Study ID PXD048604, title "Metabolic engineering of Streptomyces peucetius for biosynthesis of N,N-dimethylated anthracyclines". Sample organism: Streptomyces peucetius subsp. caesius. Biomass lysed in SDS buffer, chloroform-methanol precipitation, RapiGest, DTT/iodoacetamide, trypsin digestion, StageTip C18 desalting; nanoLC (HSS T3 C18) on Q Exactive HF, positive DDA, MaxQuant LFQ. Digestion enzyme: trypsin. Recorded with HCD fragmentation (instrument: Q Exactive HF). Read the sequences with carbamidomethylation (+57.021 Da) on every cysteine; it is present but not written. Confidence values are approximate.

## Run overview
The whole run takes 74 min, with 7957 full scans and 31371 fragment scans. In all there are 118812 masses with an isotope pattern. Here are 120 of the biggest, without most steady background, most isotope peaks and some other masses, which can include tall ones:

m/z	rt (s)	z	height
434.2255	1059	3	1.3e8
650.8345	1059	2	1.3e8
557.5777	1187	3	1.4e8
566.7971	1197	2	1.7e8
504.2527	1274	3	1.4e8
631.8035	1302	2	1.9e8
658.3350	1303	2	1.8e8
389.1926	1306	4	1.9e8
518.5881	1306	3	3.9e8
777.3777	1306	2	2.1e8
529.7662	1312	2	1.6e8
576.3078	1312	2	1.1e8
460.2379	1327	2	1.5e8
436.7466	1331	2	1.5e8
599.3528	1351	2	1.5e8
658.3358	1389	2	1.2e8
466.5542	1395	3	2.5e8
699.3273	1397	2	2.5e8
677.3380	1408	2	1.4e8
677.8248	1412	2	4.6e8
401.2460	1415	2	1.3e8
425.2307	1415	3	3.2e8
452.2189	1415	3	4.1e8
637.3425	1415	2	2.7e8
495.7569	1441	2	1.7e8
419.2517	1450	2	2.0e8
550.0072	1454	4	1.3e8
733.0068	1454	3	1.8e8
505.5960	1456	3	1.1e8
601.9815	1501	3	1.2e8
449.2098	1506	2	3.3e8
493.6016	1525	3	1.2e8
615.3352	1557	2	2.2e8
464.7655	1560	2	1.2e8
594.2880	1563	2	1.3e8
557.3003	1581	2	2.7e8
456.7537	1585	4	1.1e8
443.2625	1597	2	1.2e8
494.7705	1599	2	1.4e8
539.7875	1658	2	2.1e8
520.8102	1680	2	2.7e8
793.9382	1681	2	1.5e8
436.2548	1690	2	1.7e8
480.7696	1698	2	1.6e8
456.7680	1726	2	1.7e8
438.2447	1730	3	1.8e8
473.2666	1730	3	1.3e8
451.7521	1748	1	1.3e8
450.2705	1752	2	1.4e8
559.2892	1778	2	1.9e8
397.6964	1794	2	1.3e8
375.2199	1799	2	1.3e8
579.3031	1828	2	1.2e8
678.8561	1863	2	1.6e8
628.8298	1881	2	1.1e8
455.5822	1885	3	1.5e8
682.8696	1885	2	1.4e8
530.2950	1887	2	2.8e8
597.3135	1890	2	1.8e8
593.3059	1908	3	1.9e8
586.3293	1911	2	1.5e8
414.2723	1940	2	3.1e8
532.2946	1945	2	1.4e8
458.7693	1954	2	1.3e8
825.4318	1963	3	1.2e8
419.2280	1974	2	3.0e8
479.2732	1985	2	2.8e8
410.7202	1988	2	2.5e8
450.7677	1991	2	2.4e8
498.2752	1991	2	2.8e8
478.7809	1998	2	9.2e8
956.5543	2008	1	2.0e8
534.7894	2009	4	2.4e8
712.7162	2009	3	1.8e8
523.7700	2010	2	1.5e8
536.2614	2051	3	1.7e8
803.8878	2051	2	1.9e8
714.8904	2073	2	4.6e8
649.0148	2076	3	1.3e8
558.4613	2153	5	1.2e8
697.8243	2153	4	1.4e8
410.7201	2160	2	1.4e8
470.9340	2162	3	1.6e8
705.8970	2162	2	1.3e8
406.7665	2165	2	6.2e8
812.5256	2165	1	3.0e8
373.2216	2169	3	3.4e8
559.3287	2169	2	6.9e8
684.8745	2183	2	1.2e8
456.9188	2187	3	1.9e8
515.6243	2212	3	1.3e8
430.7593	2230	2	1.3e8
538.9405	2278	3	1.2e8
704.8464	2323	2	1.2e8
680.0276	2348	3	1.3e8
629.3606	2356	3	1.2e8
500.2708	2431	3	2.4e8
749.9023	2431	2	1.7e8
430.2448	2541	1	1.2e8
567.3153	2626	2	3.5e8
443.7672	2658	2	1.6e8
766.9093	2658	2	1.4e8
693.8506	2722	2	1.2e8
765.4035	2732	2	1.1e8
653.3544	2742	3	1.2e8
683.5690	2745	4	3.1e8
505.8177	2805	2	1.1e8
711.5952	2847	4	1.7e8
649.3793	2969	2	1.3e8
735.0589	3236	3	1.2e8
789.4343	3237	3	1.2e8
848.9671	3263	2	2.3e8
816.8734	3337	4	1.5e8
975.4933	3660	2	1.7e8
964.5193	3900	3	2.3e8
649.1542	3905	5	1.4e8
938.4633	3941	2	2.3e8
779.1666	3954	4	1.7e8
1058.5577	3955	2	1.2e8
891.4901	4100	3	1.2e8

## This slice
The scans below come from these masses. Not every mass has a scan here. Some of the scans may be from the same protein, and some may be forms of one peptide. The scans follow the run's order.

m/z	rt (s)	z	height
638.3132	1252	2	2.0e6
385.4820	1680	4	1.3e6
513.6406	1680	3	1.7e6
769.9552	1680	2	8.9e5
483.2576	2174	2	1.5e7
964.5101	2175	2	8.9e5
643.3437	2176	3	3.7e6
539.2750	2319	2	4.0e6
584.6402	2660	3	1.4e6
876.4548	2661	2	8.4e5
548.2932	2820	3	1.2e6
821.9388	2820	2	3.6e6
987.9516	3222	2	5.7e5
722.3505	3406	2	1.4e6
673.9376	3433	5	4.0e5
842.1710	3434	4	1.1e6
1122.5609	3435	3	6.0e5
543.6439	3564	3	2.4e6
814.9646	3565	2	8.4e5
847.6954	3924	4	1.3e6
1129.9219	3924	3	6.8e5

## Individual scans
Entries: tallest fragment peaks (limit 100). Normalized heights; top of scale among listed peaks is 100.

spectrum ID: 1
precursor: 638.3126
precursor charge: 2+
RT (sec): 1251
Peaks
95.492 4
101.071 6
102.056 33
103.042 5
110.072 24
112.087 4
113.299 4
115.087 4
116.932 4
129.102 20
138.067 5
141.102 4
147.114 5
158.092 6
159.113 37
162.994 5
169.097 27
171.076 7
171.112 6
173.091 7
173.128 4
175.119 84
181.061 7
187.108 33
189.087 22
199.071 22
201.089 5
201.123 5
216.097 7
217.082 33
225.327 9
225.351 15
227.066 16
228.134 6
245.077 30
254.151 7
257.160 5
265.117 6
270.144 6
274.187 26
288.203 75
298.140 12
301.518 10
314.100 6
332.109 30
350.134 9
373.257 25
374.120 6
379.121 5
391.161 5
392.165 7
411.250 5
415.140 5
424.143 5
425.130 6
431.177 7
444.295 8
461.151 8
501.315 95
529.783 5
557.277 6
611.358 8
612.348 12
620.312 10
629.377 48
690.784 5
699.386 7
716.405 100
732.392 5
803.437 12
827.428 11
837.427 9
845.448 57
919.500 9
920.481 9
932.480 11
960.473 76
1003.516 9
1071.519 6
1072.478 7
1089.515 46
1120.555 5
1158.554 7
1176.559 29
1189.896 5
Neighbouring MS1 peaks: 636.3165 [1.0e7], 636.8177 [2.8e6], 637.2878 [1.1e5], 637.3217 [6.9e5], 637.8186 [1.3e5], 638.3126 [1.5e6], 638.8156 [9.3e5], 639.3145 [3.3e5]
Marked peaks:
mz,ion
175.119,y1
274.187,y2
373.257,y3
444.295,y4
501.315,y5
629.377,y6
716.405,y7
845.448,y8
960.473,y9
1089.515,y10
1176.559,y11
187.108,b2
431.177,b4
158.092,y1-NH3
257.160,y2-NH3
612.348,y6-NH3
699.386,y7-NH3
169.097,b2-H2O
298.140,b3-H2O
159.113,a2
171.112,internal AV
189.087,internal SE-CO
199.071,internal SE-H2O
216.097,internal SQ
217.082,internal SE
227.066,internal ED-H2O
228.134,internal GAV
245.077,internal ED
314.100,internal SED-H2O
332.109,internal SED
374.120,internal EDE
461.151,internal SEDE
101.071,imm. Q
102.056,imm. E
112.087,imm. R-NH3
ID: VSEDESQGAVVR, firm, 99%

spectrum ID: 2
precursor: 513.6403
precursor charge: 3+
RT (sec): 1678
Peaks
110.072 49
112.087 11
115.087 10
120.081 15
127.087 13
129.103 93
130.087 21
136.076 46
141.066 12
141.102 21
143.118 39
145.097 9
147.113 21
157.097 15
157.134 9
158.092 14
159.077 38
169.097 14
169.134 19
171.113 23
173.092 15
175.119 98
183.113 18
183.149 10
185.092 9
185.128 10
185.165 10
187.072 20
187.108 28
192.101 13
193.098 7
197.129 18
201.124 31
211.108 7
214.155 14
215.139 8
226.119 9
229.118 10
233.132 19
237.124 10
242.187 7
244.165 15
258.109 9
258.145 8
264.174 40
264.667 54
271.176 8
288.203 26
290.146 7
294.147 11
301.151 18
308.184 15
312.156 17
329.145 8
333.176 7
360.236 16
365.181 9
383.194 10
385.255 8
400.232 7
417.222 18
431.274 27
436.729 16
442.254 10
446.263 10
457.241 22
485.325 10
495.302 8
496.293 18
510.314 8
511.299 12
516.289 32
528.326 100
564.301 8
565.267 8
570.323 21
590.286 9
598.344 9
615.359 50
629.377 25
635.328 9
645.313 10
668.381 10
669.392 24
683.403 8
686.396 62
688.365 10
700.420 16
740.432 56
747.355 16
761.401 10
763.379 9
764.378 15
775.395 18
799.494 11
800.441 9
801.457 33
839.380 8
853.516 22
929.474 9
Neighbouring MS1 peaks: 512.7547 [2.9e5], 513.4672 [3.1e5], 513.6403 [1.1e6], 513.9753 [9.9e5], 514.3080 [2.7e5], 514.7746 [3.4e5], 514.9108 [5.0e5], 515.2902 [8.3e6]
Marked peaks:
mz,ion
175.119,y1
360.236,y3
431.274,y4
528.326,y5
264.667,y5²⁺
615.359,y6
308.184,y6²⁺
686.396,y7
171.113,b2
669.392,b7
740.432,b8
853.516,b9
158.092,y1-NH3
511.299,y5-NH3
668.381,y7-H2O
143.118,a2
226.119,internal PAG
258.109,internal ADA
329.145,internal ADAA
112.087,imm. R-NH3
ID: AVLKADAALASPAGKR, firm, 99%

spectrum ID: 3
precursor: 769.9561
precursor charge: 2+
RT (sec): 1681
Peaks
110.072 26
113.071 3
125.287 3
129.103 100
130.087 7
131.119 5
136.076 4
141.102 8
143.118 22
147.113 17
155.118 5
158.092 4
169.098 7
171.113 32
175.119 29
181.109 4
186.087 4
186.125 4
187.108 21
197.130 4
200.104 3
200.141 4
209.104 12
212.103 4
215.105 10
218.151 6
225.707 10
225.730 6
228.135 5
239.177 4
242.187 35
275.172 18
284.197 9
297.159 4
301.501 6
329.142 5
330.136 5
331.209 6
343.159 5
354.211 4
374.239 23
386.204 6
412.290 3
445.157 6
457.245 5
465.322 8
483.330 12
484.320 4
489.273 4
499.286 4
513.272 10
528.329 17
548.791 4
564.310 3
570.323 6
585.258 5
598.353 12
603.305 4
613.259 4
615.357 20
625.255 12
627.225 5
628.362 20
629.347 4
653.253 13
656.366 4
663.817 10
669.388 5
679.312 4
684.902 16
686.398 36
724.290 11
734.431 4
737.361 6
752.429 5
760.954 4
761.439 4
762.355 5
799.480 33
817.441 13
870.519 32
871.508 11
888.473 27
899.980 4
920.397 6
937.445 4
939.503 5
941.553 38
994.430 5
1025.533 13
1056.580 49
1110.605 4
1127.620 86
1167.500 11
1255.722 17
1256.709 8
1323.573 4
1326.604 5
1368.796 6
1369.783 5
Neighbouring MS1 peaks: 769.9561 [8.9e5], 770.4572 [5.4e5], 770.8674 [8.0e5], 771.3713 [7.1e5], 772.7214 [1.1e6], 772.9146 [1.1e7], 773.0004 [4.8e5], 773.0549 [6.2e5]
Same neutral mass as scan 2, in a different charge state and at about the same time. Shared peaks include scan 2's b2, b7, y1, y5, y6 and y7.
Marked peaks:
mz,ion
175.119,y1
528.329,y5
615.357,y6
686.398,y7
799.480,y8
870.519,y9
941.553,y10
1056.580,y11
1127.620,y12
564.310,y12²⁺
1255.722,y13
628.362,y13²⁺
1368.796,y14
684.902,y14²⁺
734.431,y15²⁺
171.113,b2
284.197,b3
412.290,b4
483.330,b5
598.353,b6
669.388,b7
158.092,y1-NH3
1110.605,y12-NH3
465.322,b5-H2O
143.118,a2
760.954,parent-H2O²⁺
761.439,parent-NH3²⁺
141.102,internal PA-CO
169.098,internal PA
186.125,internal GK
200.141,internal KA
242.187,internal LK
386.204,internal KADA
ID: AVLKADAALASPAGKR, firm, 99%

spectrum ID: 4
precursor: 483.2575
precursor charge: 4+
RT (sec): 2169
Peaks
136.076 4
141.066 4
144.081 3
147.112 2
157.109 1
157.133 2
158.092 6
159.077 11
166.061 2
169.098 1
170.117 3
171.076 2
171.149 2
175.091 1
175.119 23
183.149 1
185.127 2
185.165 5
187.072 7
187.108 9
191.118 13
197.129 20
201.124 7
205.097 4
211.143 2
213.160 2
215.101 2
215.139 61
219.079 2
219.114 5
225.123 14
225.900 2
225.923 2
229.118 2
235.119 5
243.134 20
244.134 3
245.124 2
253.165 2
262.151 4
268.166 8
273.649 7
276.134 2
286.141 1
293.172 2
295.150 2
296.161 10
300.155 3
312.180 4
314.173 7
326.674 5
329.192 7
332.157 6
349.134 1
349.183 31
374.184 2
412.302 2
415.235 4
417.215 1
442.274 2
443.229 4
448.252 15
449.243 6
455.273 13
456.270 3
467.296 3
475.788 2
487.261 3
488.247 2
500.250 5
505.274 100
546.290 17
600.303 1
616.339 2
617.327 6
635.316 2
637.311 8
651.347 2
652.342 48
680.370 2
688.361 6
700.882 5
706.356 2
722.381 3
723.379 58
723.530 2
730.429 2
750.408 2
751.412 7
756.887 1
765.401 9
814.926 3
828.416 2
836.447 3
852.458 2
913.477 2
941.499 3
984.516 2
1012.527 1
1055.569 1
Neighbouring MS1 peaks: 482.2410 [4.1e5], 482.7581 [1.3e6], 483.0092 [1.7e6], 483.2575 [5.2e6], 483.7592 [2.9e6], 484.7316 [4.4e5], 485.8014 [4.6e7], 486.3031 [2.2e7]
Marked peaks:
mz,ion
175.119,y1
312.180,y2
449.243,y3
225.123,y3²⁺
546.290,y4
273.649,y4²⁺
617.327,y5
688.361,y6
700.882,y13²⁺
765.401,y14²⁺
814.926,y15²⁺
187.072,b2
300.155,b3
157.109,y1-H2O
158.092,y1-NH3
295.150,y2-NH3
600.303,y5-NH3
941.499,y9-H2O
756.887,y14-NH3²⁺
680.370,b7-H2O
836.447,b8-H2O
159.077,a2
ID: DAIVEGLRDGTLAAPHHR at M+2, good, 90%

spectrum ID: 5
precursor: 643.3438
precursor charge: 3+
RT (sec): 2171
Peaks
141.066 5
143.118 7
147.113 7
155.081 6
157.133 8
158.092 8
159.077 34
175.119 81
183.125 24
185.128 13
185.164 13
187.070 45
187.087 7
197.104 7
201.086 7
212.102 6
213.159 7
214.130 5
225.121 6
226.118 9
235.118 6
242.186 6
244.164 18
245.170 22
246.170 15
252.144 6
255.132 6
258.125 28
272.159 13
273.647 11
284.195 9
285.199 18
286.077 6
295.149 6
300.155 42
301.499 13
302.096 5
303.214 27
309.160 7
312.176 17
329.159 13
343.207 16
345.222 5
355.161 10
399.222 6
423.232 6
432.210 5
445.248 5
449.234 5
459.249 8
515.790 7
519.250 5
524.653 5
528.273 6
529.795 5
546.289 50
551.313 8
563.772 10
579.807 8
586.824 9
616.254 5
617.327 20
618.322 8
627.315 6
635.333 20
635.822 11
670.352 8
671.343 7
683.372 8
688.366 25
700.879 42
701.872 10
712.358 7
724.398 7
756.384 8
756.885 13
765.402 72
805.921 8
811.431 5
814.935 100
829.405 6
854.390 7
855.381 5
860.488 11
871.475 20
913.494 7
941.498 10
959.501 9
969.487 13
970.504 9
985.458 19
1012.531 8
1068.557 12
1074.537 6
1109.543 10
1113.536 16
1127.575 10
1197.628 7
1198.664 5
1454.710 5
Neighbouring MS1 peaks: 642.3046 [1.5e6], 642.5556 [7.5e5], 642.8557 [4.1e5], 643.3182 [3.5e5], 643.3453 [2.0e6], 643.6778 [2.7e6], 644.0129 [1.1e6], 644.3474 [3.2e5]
Marked peaks:
mz,ion
175.119,y1
312.176,y2
449.234,y3
225.121,y3²⁺
546.289,y4
273.647,y4²⁺
617.327,y5
688.366,y6
959.501,y9
1074.537,y10
700.879,y13²⁺
765.402,y14²⁺
814.935,y15²⁺
871.475,y16²⁺
187.070,b2
300.155,b3
399.222,b4
528.273,b5
969.487,b9
1127.575,b11
158.092,y1-NH3
295.149,y2-NH3
432.210,y3-NH3
671.343,y6-NH3
941.498,y9-H2O
756.384,y14-H2O²⁺
756.885,y14-NH3²⁺
805.921,y15-H2O²⁺
1109.543,b11-H2O
159.077,a2
272.159,a3
157.133,internal AI-CO
185.128,internal AI
185.164,internal IV-CO
213.159,internal IV
235.118,internal PH
284.195,internal AIV
329.159,internal RDG
ID: DAIVEGLRDGTLAAPHHR, firm, 99%

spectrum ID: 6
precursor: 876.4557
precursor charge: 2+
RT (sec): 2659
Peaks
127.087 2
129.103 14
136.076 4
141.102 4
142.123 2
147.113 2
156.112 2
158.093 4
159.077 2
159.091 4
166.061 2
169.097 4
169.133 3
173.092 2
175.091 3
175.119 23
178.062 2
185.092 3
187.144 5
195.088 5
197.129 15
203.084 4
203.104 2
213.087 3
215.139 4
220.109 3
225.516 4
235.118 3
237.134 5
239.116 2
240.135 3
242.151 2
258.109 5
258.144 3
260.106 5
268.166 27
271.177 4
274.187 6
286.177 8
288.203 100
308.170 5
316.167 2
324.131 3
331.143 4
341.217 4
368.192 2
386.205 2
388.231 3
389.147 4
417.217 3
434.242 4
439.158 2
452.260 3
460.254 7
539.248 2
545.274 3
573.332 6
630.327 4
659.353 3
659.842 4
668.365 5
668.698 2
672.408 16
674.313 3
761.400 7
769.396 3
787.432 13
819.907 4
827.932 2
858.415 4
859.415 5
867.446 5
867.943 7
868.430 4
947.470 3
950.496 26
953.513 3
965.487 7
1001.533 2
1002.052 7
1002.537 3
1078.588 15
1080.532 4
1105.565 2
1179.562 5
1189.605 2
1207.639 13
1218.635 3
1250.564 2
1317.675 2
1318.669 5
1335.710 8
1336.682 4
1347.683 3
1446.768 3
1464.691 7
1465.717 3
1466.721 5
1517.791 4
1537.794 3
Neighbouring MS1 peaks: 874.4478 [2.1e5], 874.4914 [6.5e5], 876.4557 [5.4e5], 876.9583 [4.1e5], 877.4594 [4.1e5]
Marked peaks:
mz,ion
175.119,y1
288.203,y2
460.254,y4
573.332,y5
672.408,y6
787.432,y7
950.496,y8
1078.588,y9
1207.639,y10
1335.710,y11
1466.721,y12
1537.794,y13
769.396,y13²⁺
819.907,y14²⁺
215.139,b2
286.177,b3
417.217,b4
545.274,b5
674.313,b6
965.487,b8
1179.562,b10
1464.691,b13
158.093,y1-NH3
271.177,y2-NH3
386.205,y3-NH3
1189.605,y10-H2O
1317.675,y11-H2O
1318.669,y11-NH3
659.353,y11-H2O²⁺
659.842,y11-NH3²⁺
197.129,b2-H2O
268.166,b3-H2O
947.470,b8-H2O
187.144,a2
867.446,parent-H2O²⁺
867.943,parent-NH3²⁺
173.092,internal TA
175.091,internal AM-CO
203.084,internal AM
240.135,internal EK-H2O
258.109,internal QE
258.144,internal EK
260.106,internal MQ
331.143,internal AMQ
389.147,internal MQE
136.076,imm. Y
ID: LTAMQEKYDVIGDIR, firm, 99%

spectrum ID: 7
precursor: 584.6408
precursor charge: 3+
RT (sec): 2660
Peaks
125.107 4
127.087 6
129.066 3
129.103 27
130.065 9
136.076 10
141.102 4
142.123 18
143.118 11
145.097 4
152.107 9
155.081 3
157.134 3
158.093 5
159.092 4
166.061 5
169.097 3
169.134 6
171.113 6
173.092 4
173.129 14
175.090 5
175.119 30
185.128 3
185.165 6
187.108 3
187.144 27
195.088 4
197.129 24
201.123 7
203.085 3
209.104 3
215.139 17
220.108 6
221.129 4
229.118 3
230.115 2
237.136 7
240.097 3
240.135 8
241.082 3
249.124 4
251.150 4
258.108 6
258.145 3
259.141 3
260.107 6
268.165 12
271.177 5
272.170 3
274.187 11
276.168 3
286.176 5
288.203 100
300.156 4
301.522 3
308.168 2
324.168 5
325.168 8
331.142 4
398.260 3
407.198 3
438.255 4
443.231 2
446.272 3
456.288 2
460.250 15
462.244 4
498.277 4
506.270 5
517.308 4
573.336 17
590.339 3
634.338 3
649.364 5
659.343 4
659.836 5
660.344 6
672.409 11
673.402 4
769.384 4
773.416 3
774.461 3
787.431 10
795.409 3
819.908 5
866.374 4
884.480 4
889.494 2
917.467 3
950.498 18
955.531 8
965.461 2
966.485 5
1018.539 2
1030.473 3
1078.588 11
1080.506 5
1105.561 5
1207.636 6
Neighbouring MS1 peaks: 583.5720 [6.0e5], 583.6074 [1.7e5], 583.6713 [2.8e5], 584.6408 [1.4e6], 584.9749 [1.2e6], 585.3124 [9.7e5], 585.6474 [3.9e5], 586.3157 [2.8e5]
The same neutral mass as scan 6, in a different charge state and at about the same time. The peaks in common include that scan's y5, y6, y7, y8, y9, y10, y13²⁺ and y14²⁺.
Marked peaks:
mz,ion
175.119,y1
288.203,y2
460.250,y4
573.336,y5
672.409,y6
787.431,y7
950.498,y8
1078.588,y9
1207.636,y10
769.384,y13²⁺
819.908,y14²⁺
215.139,b2
286.176,b3
1080.506,b9
158.093,y1-NH3
271.177,y2-NH3
443.231,y4-NH3
659.343,y11-H2O²⁺
659.836,y11-NH3²⁺
197.129,b2-H2O
268.165,b3-H2O
187.144,a2
143.118,internal IG-CO
145.097,internal TA-CO
155.081,internal TA-H2O
171.113,internal IG
173.092,internal TA
175.090,internal AM-CO
201.123,internal DI-CO
203.085,internal AM
229.118,internal DI
230.115,internal QE-CO
240.097,internal QE-H2O
240.135,internal EK-H2O
258.108,internal QE
258.145,internal EK
260.107,internal MQ
331.142,internal AMQ
136.076,imm. Y
ID: LTAMQEKYDVIGDIR, firm, 99%

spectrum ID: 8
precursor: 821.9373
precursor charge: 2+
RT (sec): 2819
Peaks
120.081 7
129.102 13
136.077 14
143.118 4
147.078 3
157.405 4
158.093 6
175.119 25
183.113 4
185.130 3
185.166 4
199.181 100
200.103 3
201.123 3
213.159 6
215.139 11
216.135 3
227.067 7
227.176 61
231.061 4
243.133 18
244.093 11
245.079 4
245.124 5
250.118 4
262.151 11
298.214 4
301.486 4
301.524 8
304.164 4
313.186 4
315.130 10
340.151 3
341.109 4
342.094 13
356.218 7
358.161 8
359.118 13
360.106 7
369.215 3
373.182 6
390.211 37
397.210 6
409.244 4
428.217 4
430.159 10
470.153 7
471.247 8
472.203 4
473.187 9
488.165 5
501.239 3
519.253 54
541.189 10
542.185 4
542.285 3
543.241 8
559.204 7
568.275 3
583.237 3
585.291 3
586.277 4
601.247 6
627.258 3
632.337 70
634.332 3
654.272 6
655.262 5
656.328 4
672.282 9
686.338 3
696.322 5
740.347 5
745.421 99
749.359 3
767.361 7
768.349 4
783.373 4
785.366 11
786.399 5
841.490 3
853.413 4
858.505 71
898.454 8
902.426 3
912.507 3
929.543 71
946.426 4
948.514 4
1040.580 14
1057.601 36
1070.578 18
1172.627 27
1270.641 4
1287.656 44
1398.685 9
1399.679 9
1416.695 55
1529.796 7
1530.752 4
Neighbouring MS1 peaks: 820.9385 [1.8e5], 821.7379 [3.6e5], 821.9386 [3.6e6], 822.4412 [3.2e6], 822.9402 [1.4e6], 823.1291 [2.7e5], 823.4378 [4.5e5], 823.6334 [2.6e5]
Marked peaks:
mz,ion
175.119,y1
262.151,y2
390.211,y3
519.253,y4
632.337,y5
745.421,y6
858.505,y7
929.543,y8
1057.601,y9
1172.627,y10
1287.656,y11
1416.695,y12
1529.796,y13
227.176,b2
356.218,b3
471.247,b4
586.277,b5
785.366,b7
898.454,b8
158.093,y1-NH3
245.124,y2-NH3
373.182,y3-NH3
501.239,y4-H2O
1040.580,y9-NH3
1398.685,y12-H2O
1399.679,y12-NH3
696.322,b6-H2O
767.361,b7-H2O
768.349,b7-NH3
199.181,a2
185.130,internal AL
200.103,internal QA
215.139,internal LE-CO
227.067,internal ED-H2O
231.061,internal DD
243.133,internal LE
244.093,internal DQ
245.079,internal ED
298.214,internal ALL
313.186,internal QAL
315.130,internal DQA
340.151,internal LED-H2O
342.094,internal EDD-H2O
358.161,internal LED
359.118,internal DDQ
360.106,internal EDD
428.217,internal DQAL
430.159,internal DDQA
473.187,internal LEDD
488.165,internal EDDQ
ID: ILEDDQALLLEQSR, firm, 99%

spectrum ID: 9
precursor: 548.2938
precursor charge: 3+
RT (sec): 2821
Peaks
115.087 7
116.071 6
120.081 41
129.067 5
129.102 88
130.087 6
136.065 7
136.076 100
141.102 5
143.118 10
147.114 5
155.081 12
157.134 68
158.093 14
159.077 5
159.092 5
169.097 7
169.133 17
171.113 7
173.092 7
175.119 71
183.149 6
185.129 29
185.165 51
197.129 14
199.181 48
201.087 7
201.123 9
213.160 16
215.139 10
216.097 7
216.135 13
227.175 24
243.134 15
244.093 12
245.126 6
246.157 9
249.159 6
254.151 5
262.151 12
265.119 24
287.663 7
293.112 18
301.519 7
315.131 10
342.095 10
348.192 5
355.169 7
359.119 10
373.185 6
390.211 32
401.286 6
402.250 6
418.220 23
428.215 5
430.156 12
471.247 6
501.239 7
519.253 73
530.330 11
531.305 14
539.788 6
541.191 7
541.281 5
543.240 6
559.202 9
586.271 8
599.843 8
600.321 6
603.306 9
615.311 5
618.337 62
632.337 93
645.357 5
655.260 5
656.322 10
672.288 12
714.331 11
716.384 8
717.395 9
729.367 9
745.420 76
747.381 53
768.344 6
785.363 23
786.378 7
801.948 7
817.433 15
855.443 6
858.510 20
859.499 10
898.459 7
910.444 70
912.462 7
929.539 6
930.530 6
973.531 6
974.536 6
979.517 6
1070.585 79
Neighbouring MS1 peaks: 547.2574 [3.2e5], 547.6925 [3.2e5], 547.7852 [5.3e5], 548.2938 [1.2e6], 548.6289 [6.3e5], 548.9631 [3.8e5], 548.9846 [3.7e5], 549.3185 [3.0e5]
The same neutral mass as scan 8, at another charge and at about the same time. Shared peaks include scan 8's y1, y2, y3, y4, y5, y6, y7 and y8.
Marked peaks:
mz,ion
175.119,y1
262.151,y2
390.211,y3
519.253,y4
632.337,y5
745.420,y6
858.510,y7
929.539,y8
227.175,b2
471.247,b4
586.271,b5
714.331,b6
785.363,b7
898.459,b8
158.093,y1-NH3
245.126,y2-NH3
373.185,y3-NH3
501.239,y4-H2O
615.311,y5-NH3
768.344,b7-NH3
199.181,a2
315.131,internal DQA
359.119,internal DDQ
428.215,internal DQAL
430.156,internal DDQA
ID: ILEDDQALLLEQSR, firm, 99%

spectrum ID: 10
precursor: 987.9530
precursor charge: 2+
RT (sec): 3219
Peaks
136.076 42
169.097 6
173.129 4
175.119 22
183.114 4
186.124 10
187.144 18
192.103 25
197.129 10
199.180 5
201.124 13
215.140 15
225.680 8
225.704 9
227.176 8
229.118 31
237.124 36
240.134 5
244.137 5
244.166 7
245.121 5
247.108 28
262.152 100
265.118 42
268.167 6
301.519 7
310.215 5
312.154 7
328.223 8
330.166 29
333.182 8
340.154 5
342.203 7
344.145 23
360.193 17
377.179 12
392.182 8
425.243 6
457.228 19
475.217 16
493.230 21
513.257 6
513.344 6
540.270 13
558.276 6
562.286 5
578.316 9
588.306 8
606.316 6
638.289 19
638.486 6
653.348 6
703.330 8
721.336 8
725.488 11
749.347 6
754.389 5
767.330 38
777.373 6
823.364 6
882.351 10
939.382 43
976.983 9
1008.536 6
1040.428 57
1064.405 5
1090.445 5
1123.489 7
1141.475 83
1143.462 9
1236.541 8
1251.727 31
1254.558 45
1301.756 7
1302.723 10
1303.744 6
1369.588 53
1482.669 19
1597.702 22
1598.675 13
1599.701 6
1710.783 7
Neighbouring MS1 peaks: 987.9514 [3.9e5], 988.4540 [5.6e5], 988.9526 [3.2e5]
Marked peaks:
mz,ion
175.119,y1
262.152,y2
377.179,y3
638.289,y5
767.330,y6
882.351,y7
939.382,y8
1040.428,y9
1141.475,y10
1254.558,y11
1369.588,y12
1482.669,y13
1597.702,y14
1710.783,y15
265.118,b2
493.230,b4
606.316,b5
721.336,b6
244.137,y2-H2O
245.121,y2-NH3
1236.541,y11-H2O
247.108,b2-H2O
360.193,b3-H2O
475.217,b4-H2O
588.306,b5-H2O
703.330,b6-H2O
237.124,a2
578.316,a5
187.144,internal TI-CO
197.129,internal TI-H2O
201.124,internal ID-CO
215.140,internal TI
229.118,internal ID
312.154,internal TID-H2O
330.166,internal TID
342.203,internal IDL
344.145,internal DLD
457.228,internal IDLD
136.076,imm. Y
ID: YTIDLDLTTGDENFDSR, firm, 99%

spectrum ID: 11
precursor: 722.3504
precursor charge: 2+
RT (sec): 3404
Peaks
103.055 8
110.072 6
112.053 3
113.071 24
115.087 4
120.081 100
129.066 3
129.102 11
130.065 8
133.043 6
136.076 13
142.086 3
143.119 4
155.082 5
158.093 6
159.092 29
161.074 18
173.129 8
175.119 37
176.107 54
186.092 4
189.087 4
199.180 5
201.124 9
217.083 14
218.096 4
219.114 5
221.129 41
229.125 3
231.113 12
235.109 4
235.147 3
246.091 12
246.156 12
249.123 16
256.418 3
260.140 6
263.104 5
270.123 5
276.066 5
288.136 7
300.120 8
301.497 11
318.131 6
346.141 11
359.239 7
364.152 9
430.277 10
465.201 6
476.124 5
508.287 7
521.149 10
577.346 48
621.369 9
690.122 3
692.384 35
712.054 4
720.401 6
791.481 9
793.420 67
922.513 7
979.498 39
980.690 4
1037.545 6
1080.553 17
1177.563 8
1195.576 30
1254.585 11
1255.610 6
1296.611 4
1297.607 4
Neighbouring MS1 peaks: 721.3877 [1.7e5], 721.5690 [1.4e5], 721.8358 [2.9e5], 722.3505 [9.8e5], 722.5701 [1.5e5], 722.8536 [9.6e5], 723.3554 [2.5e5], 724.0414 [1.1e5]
Marked peaks:
mz,ion
175.119,y1
246.156,y2
359.239,y3
430.277,y4
577.346,y5
692.384,y6
793.420,y7
979.498,y8
1080.553,y9
1195.576,y10
1296.611,y11
249.123,b2
364.152,b3
465.201,b4
158.093,y1-NH3
229.125,y2-NH3
1177.563,y10-H2O
231.113,b2-H2O
346.141,b3-H2O
221.129,a2
189.087,internal TD-CO
217.083,internal TD
219.114,internal FA
235.109,internal DF-CO
260.140,internal TW-CO
263.104,internal DF
270.123,internal TW-H2O
288.136,internal TW
300.120,internal TDT-H2O
318.131,internal TDT
120.081,imm. F
159.092,imm. W
1297.607,y11+i
ID: FTDTWTDFAIAR, firm, 99%

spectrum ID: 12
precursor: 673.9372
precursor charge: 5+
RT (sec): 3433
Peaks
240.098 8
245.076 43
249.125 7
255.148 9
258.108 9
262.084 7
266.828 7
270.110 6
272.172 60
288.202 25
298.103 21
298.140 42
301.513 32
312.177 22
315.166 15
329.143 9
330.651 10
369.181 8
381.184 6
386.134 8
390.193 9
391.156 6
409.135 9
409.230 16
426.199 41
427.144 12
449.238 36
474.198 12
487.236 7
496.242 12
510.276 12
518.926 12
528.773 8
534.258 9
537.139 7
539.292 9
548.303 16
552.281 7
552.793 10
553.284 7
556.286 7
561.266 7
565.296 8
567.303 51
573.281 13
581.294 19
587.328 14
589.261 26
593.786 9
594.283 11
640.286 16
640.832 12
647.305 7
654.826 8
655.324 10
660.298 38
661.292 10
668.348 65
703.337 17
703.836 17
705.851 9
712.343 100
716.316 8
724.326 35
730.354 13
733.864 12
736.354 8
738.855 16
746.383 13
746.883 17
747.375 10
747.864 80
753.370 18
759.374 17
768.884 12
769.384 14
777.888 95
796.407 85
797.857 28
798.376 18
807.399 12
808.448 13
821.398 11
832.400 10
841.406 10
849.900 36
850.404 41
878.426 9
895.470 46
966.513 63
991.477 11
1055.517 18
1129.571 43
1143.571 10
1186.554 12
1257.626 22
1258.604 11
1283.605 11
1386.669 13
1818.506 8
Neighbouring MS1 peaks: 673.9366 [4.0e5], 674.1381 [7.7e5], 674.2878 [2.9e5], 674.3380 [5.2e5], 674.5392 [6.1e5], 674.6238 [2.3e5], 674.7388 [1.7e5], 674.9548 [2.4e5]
Marked peaks:
mz,ion
272.172,y2
409.230,y3
510.276,y4
567.303,y5
668.348,y6
796.407,y7
895.470,y8
966.513,y9
1129.571,y10
565.296,y10²⁺
1257.626,y11
1386.669,y12
777.888,y14²⁺
518.926,y14³⁺
640.286,b6
753.370,b7
991.477,b9
496.242,b9²⁺
552.793,b10²⁺
581.294,b11²⁺
654.826,b12²⁺
712.343,b13²⁺
747.864,b14²⁺
821.398,b15²⁺
849.900,b16²⁺
255.148,y2-NH3
390.193,y7-NH3²⁺
556.286,y10-H2O²⁺
768.884,y14-H2O²⁺
769.384,y14-NH3²⁺
736.354,b7-NH3
487.236,b9-H2O²⁺
1143.571,b11-H2O
703.337,b13-H2O²⁺
703.836,b13-NH3²⁺
738.855,b14-H2O²⁺
841.406,b16-NH3²⁺
240.098,internal EQ-H2O
258.108,internal EQ
298.140,internal PAE
329.143,internal AEQ
426.199,internal PAEQ
589.261,internal PAEQY
660.298,internal PAEQYA
655.324,b12²⁺+i
850.404,b16²⁺+i
ID: MTGHNVLHTLGFDAFGLPAEQYAVQTGTHPR, firm, 99%

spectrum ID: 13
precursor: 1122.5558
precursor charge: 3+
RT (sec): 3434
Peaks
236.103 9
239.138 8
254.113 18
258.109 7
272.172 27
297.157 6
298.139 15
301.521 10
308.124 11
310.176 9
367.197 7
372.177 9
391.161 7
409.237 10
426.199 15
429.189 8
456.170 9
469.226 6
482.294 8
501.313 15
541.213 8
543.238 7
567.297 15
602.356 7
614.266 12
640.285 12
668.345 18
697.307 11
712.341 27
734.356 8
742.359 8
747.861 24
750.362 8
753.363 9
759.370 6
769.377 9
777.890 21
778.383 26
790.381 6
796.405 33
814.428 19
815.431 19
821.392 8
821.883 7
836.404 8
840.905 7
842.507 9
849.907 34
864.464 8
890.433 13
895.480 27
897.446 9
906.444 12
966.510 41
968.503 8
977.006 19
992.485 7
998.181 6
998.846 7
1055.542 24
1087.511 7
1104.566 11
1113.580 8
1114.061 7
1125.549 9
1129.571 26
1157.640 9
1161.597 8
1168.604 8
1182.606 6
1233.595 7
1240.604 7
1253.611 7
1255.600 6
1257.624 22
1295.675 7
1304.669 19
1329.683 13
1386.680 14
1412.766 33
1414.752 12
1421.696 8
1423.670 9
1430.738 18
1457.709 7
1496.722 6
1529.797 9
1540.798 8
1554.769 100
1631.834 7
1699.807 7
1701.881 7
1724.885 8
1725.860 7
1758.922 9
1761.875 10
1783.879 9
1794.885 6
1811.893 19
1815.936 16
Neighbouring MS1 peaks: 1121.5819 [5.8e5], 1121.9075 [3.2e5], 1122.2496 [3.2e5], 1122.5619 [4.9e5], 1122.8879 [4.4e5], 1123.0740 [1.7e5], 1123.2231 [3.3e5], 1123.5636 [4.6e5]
The same neutral mass as scan 12, at another charge and at about the same time. Recurring here: scan 12's y6, y7, y8, y9, y10, y11, y12 and y14²⁺.
Marked peaks:
mz,ion
272.172,y2
409.237,y3
567.297,y5
668.345,y6
796.405,y7
895.480,y8
966.510,y9
1129.571,y10
1257.624,y11
1386.680,y12
1457.709,y13
1554.769,y14
777.890,y14²⁺
1724.885,y16
541.213,b5
640.285,b6
753.363,b7
890.433,b8
1104.566,b10
1161.597,b11
1423.670,b13
712.341,b13²⁺
747.861,b14²⁺
821.392,b15²⁺
849.907,b16²⁺
1811.893,b17
906.444,b17²⁺
778.383,y7-H2O
1240.604,y11-NH3
769.377,y14-NH3²⁺
1529.797,y28-H2O²⁺
840.905,b16-H2O²⁺
1794.885,b17-NH3
897.446,b17-H2O²⁺
258.109,internal EQ
298.139,internal PAE
391.161,internal GFDA
426.199,internal PAEQ
ID: MTGHNVLHTLGFDAFGLPAEQYAVQTGTHPR, firm, 99%

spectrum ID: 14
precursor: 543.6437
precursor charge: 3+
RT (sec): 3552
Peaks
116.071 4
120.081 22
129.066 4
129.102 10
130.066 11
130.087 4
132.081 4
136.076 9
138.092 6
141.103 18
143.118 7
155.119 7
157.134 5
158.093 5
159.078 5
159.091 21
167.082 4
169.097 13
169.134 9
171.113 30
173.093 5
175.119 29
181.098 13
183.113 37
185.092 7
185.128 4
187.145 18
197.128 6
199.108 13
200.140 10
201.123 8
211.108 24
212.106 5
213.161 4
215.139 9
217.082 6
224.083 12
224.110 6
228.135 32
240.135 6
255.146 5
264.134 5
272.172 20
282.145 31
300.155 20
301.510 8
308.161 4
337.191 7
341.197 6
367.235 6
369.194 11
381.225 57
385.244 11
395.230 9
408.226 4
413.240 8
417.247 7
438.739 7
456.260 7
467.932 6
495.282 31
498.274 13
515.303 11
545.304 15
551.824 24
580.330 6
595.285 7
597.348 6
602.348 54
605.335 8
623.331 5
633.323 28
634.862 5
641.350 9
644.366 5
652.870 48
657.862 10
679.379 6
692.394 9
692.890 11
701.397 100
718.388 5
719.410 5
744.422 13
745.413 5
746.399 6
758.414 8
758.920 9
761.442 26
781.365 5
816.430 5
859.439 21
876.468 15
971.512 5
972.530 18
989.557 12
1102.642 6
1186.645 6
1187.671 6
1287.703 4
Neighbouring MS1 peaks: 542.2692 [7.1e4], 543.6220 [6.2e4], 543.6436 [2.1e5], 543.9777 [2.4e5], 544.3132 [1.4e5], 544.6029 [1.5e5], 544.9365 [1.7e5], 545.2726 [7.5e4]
Marked peaks:
mz,ion
175.119,y1
272.172,y2
515.303,y4
761.442,y6
381.225,y6²⁺
876.468,y7
438.739,y7²⁺
989.557,y8
495.282,y8²⁺
1102.642,y9
551.824,y9²⁺
602.348,y10²⁺
652.870,y11²⁺
701.397,y12²⁺
467.932,y12³⁺
758.414,y13²⁺
228.135,b2
679.379,b12²⁺
158.093,y1-NH3
255.146,y2-NH3
498.274,y4-NH3
597.348,y5-NH3
744.422,y6-NH3
859.439,y7-NH3
972.530,y8-NH3
1287.703,y11-NH3
692.394,y12-H2O²⁺
692.890,y12-NH3²⁺
211.108,b2-NH3
308.161,b3-NH3
408.226,b4-H2O
200.140,a2
171.113,internal PT-CO
181.098,internal PT-H2O
187.145,internal TI-CO
197.128,internal TI-H2O
199.108,internal PT
212.106,internal NP
215.139,internal TI
282.145,internal PTT-H2O
300.155,internal PTT
413.240,internal PTTI
641.350,internal PTTIID
120.081,imm. F
758.920,y13²⁺+i
ID: INPTTIIDFVSRPR, firm, 99%

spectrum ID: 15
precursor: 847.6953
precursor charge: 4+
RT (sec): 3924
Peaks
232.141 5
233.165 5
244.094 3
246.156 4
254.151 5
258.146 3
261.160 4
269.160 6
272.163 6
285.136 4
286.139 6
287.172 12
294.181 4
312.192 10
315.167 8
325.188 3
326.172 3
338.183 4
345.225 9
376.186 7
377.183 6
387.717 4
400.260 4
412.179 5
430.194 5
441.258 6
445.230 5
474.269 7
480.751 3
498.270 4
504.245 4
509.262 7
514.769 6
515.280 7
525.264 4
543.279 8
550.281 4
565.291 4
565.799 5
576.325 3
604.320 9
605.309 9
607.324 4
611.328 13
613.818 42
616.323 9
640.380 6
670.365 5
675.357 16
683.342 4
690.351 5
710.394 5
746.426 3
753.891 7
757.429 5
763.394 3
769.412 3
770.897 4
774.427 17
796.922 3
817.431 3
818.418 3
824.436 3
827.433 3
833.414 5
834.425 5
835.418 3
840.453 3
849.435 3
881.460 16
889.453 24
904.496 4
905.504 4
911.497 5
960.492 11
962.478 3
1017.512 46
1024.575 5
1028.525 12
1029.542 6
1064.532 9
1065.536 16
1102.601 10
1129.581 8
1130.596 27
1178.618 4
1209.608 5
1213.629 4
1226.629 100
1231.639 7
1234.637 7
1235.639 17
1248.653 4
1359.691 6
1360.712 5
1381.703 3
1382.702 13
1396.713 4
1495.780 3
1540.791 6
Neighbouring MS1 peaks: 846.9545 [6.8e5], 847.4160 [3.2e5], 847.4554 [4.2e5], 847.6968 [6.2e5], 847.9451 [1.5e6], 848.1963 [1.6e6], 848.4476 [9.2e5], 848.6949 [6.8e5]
Marked peaks:
mz,ion
246.156,y2
345.225,y3
474.269,y4
611.328,y5
710.394,y6
824.436,y7
881.460,y8
1028.525,y9
514.769,y9²⁺
1129.581,y10
565.291,y10²⁺
1226.629,y11
613.818,y11²⁺
670.365,y12²⁺
1540.791,y15
770.897,y15²⁺
827.433,y16²⁺
441.258,b4
604.320,b5
675.357,b6
338.183,b6²⁺
774.427,b7
387.717,b7²⁺
889.453,b8
445.230,b8²⁺
960.492,b9
480.751,b9²⁺
1017.512,b10
509.262,b10²⁺
1130.596,b11
565.799,b11²⁺
1231.639,b12
616.323,b12²⁺
1359.691,b13
753.891,b14²⁺
1209.608,y11-NH3
605.309,y11-NH3²⁺
690.351,y13-NH3²⁺
1213.629,b12-H2O
607.324,b12-H2O²⁺
576.325,a5
1102.601,a11
233.165,internal FL-CO
244.094,internal DAG
254.151,internal GIT-H2O
258.146,internal IGS
261.160,internal FL
272.163,internal GIT
286.139,internal AVD
294.181,internal IPT-H2O
312.192,internal IPT
315.167,internal IGSG
376.186,internal FLD
377.183,internal VNY
504.245,internal QFLD
ID: RAVNYAVDAGITQFLDIGSGIPTFGNVHEVAR, firm, 99%

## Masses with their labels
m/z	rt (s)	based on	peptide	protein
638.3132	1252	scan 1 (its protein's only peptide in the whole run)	VSEDESQGAVVR	DUF5931 domain-containing protein (A0ABY6I7E7) (rests on one peptide)
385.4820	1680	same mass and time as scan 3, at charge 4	AVLKADAALASPAGKR	-
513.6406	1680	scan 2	AVLKADAALASPAGKR	-
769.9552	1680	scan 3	AVLKADAALASPAGKR	-
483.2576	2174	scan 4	DAIVEGLRDGTLAAPHHR at M+2	-
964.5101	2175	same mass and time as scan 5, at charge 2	DAIVEGLRDGTLAAPHHR	-
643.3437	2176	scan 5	DAIVEGLRDGTLAAPHHR	-
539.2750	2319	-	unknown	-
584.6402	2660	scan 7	LTAMQEKYDVIGDIR	-
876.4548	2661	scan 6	LTAMQEKYDVIGDIR	-
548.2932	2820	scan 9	ILEDDQALLLEQSR	-
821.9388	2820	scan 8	ILEDDQALLLEQSR	-
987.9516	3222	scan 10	YTIDLDLTTGDENFDSR	pepN
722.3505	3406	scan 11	FTDTWTDFAIAR	pepN
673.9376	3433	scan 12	MTGHNVLHTLGFDAFGLPAEQYAVQTGTHPR	-
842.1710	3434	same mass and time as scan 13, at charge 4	MTGHNVLHTLGFDAFGLPAEQYAVQTGTHPR	-
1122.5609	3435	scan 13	MTGHNVLHTLGFDAFGLPAEQYAVQTGTHPR	-
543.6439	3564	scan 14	INPTTIIDFVSRPR	-
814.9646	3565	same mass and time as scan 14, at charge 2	INPTTIIDFVSRPR	-
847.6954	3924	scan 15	RAVNYAVDAGITQFLDIGSGIPTFGNVHEVAR	-
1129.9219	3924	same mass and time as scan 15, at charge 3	RAVNYAVDAGITQFLDIGSGIPTFGNVHEVAR	-

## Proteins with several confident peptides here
- Scans 10 and 11: 2 peptides of Aminopeptidase N (pepN, A0ABY6I3Z2). These scans cover residues 21-37 and 330-341 of its 830 residues.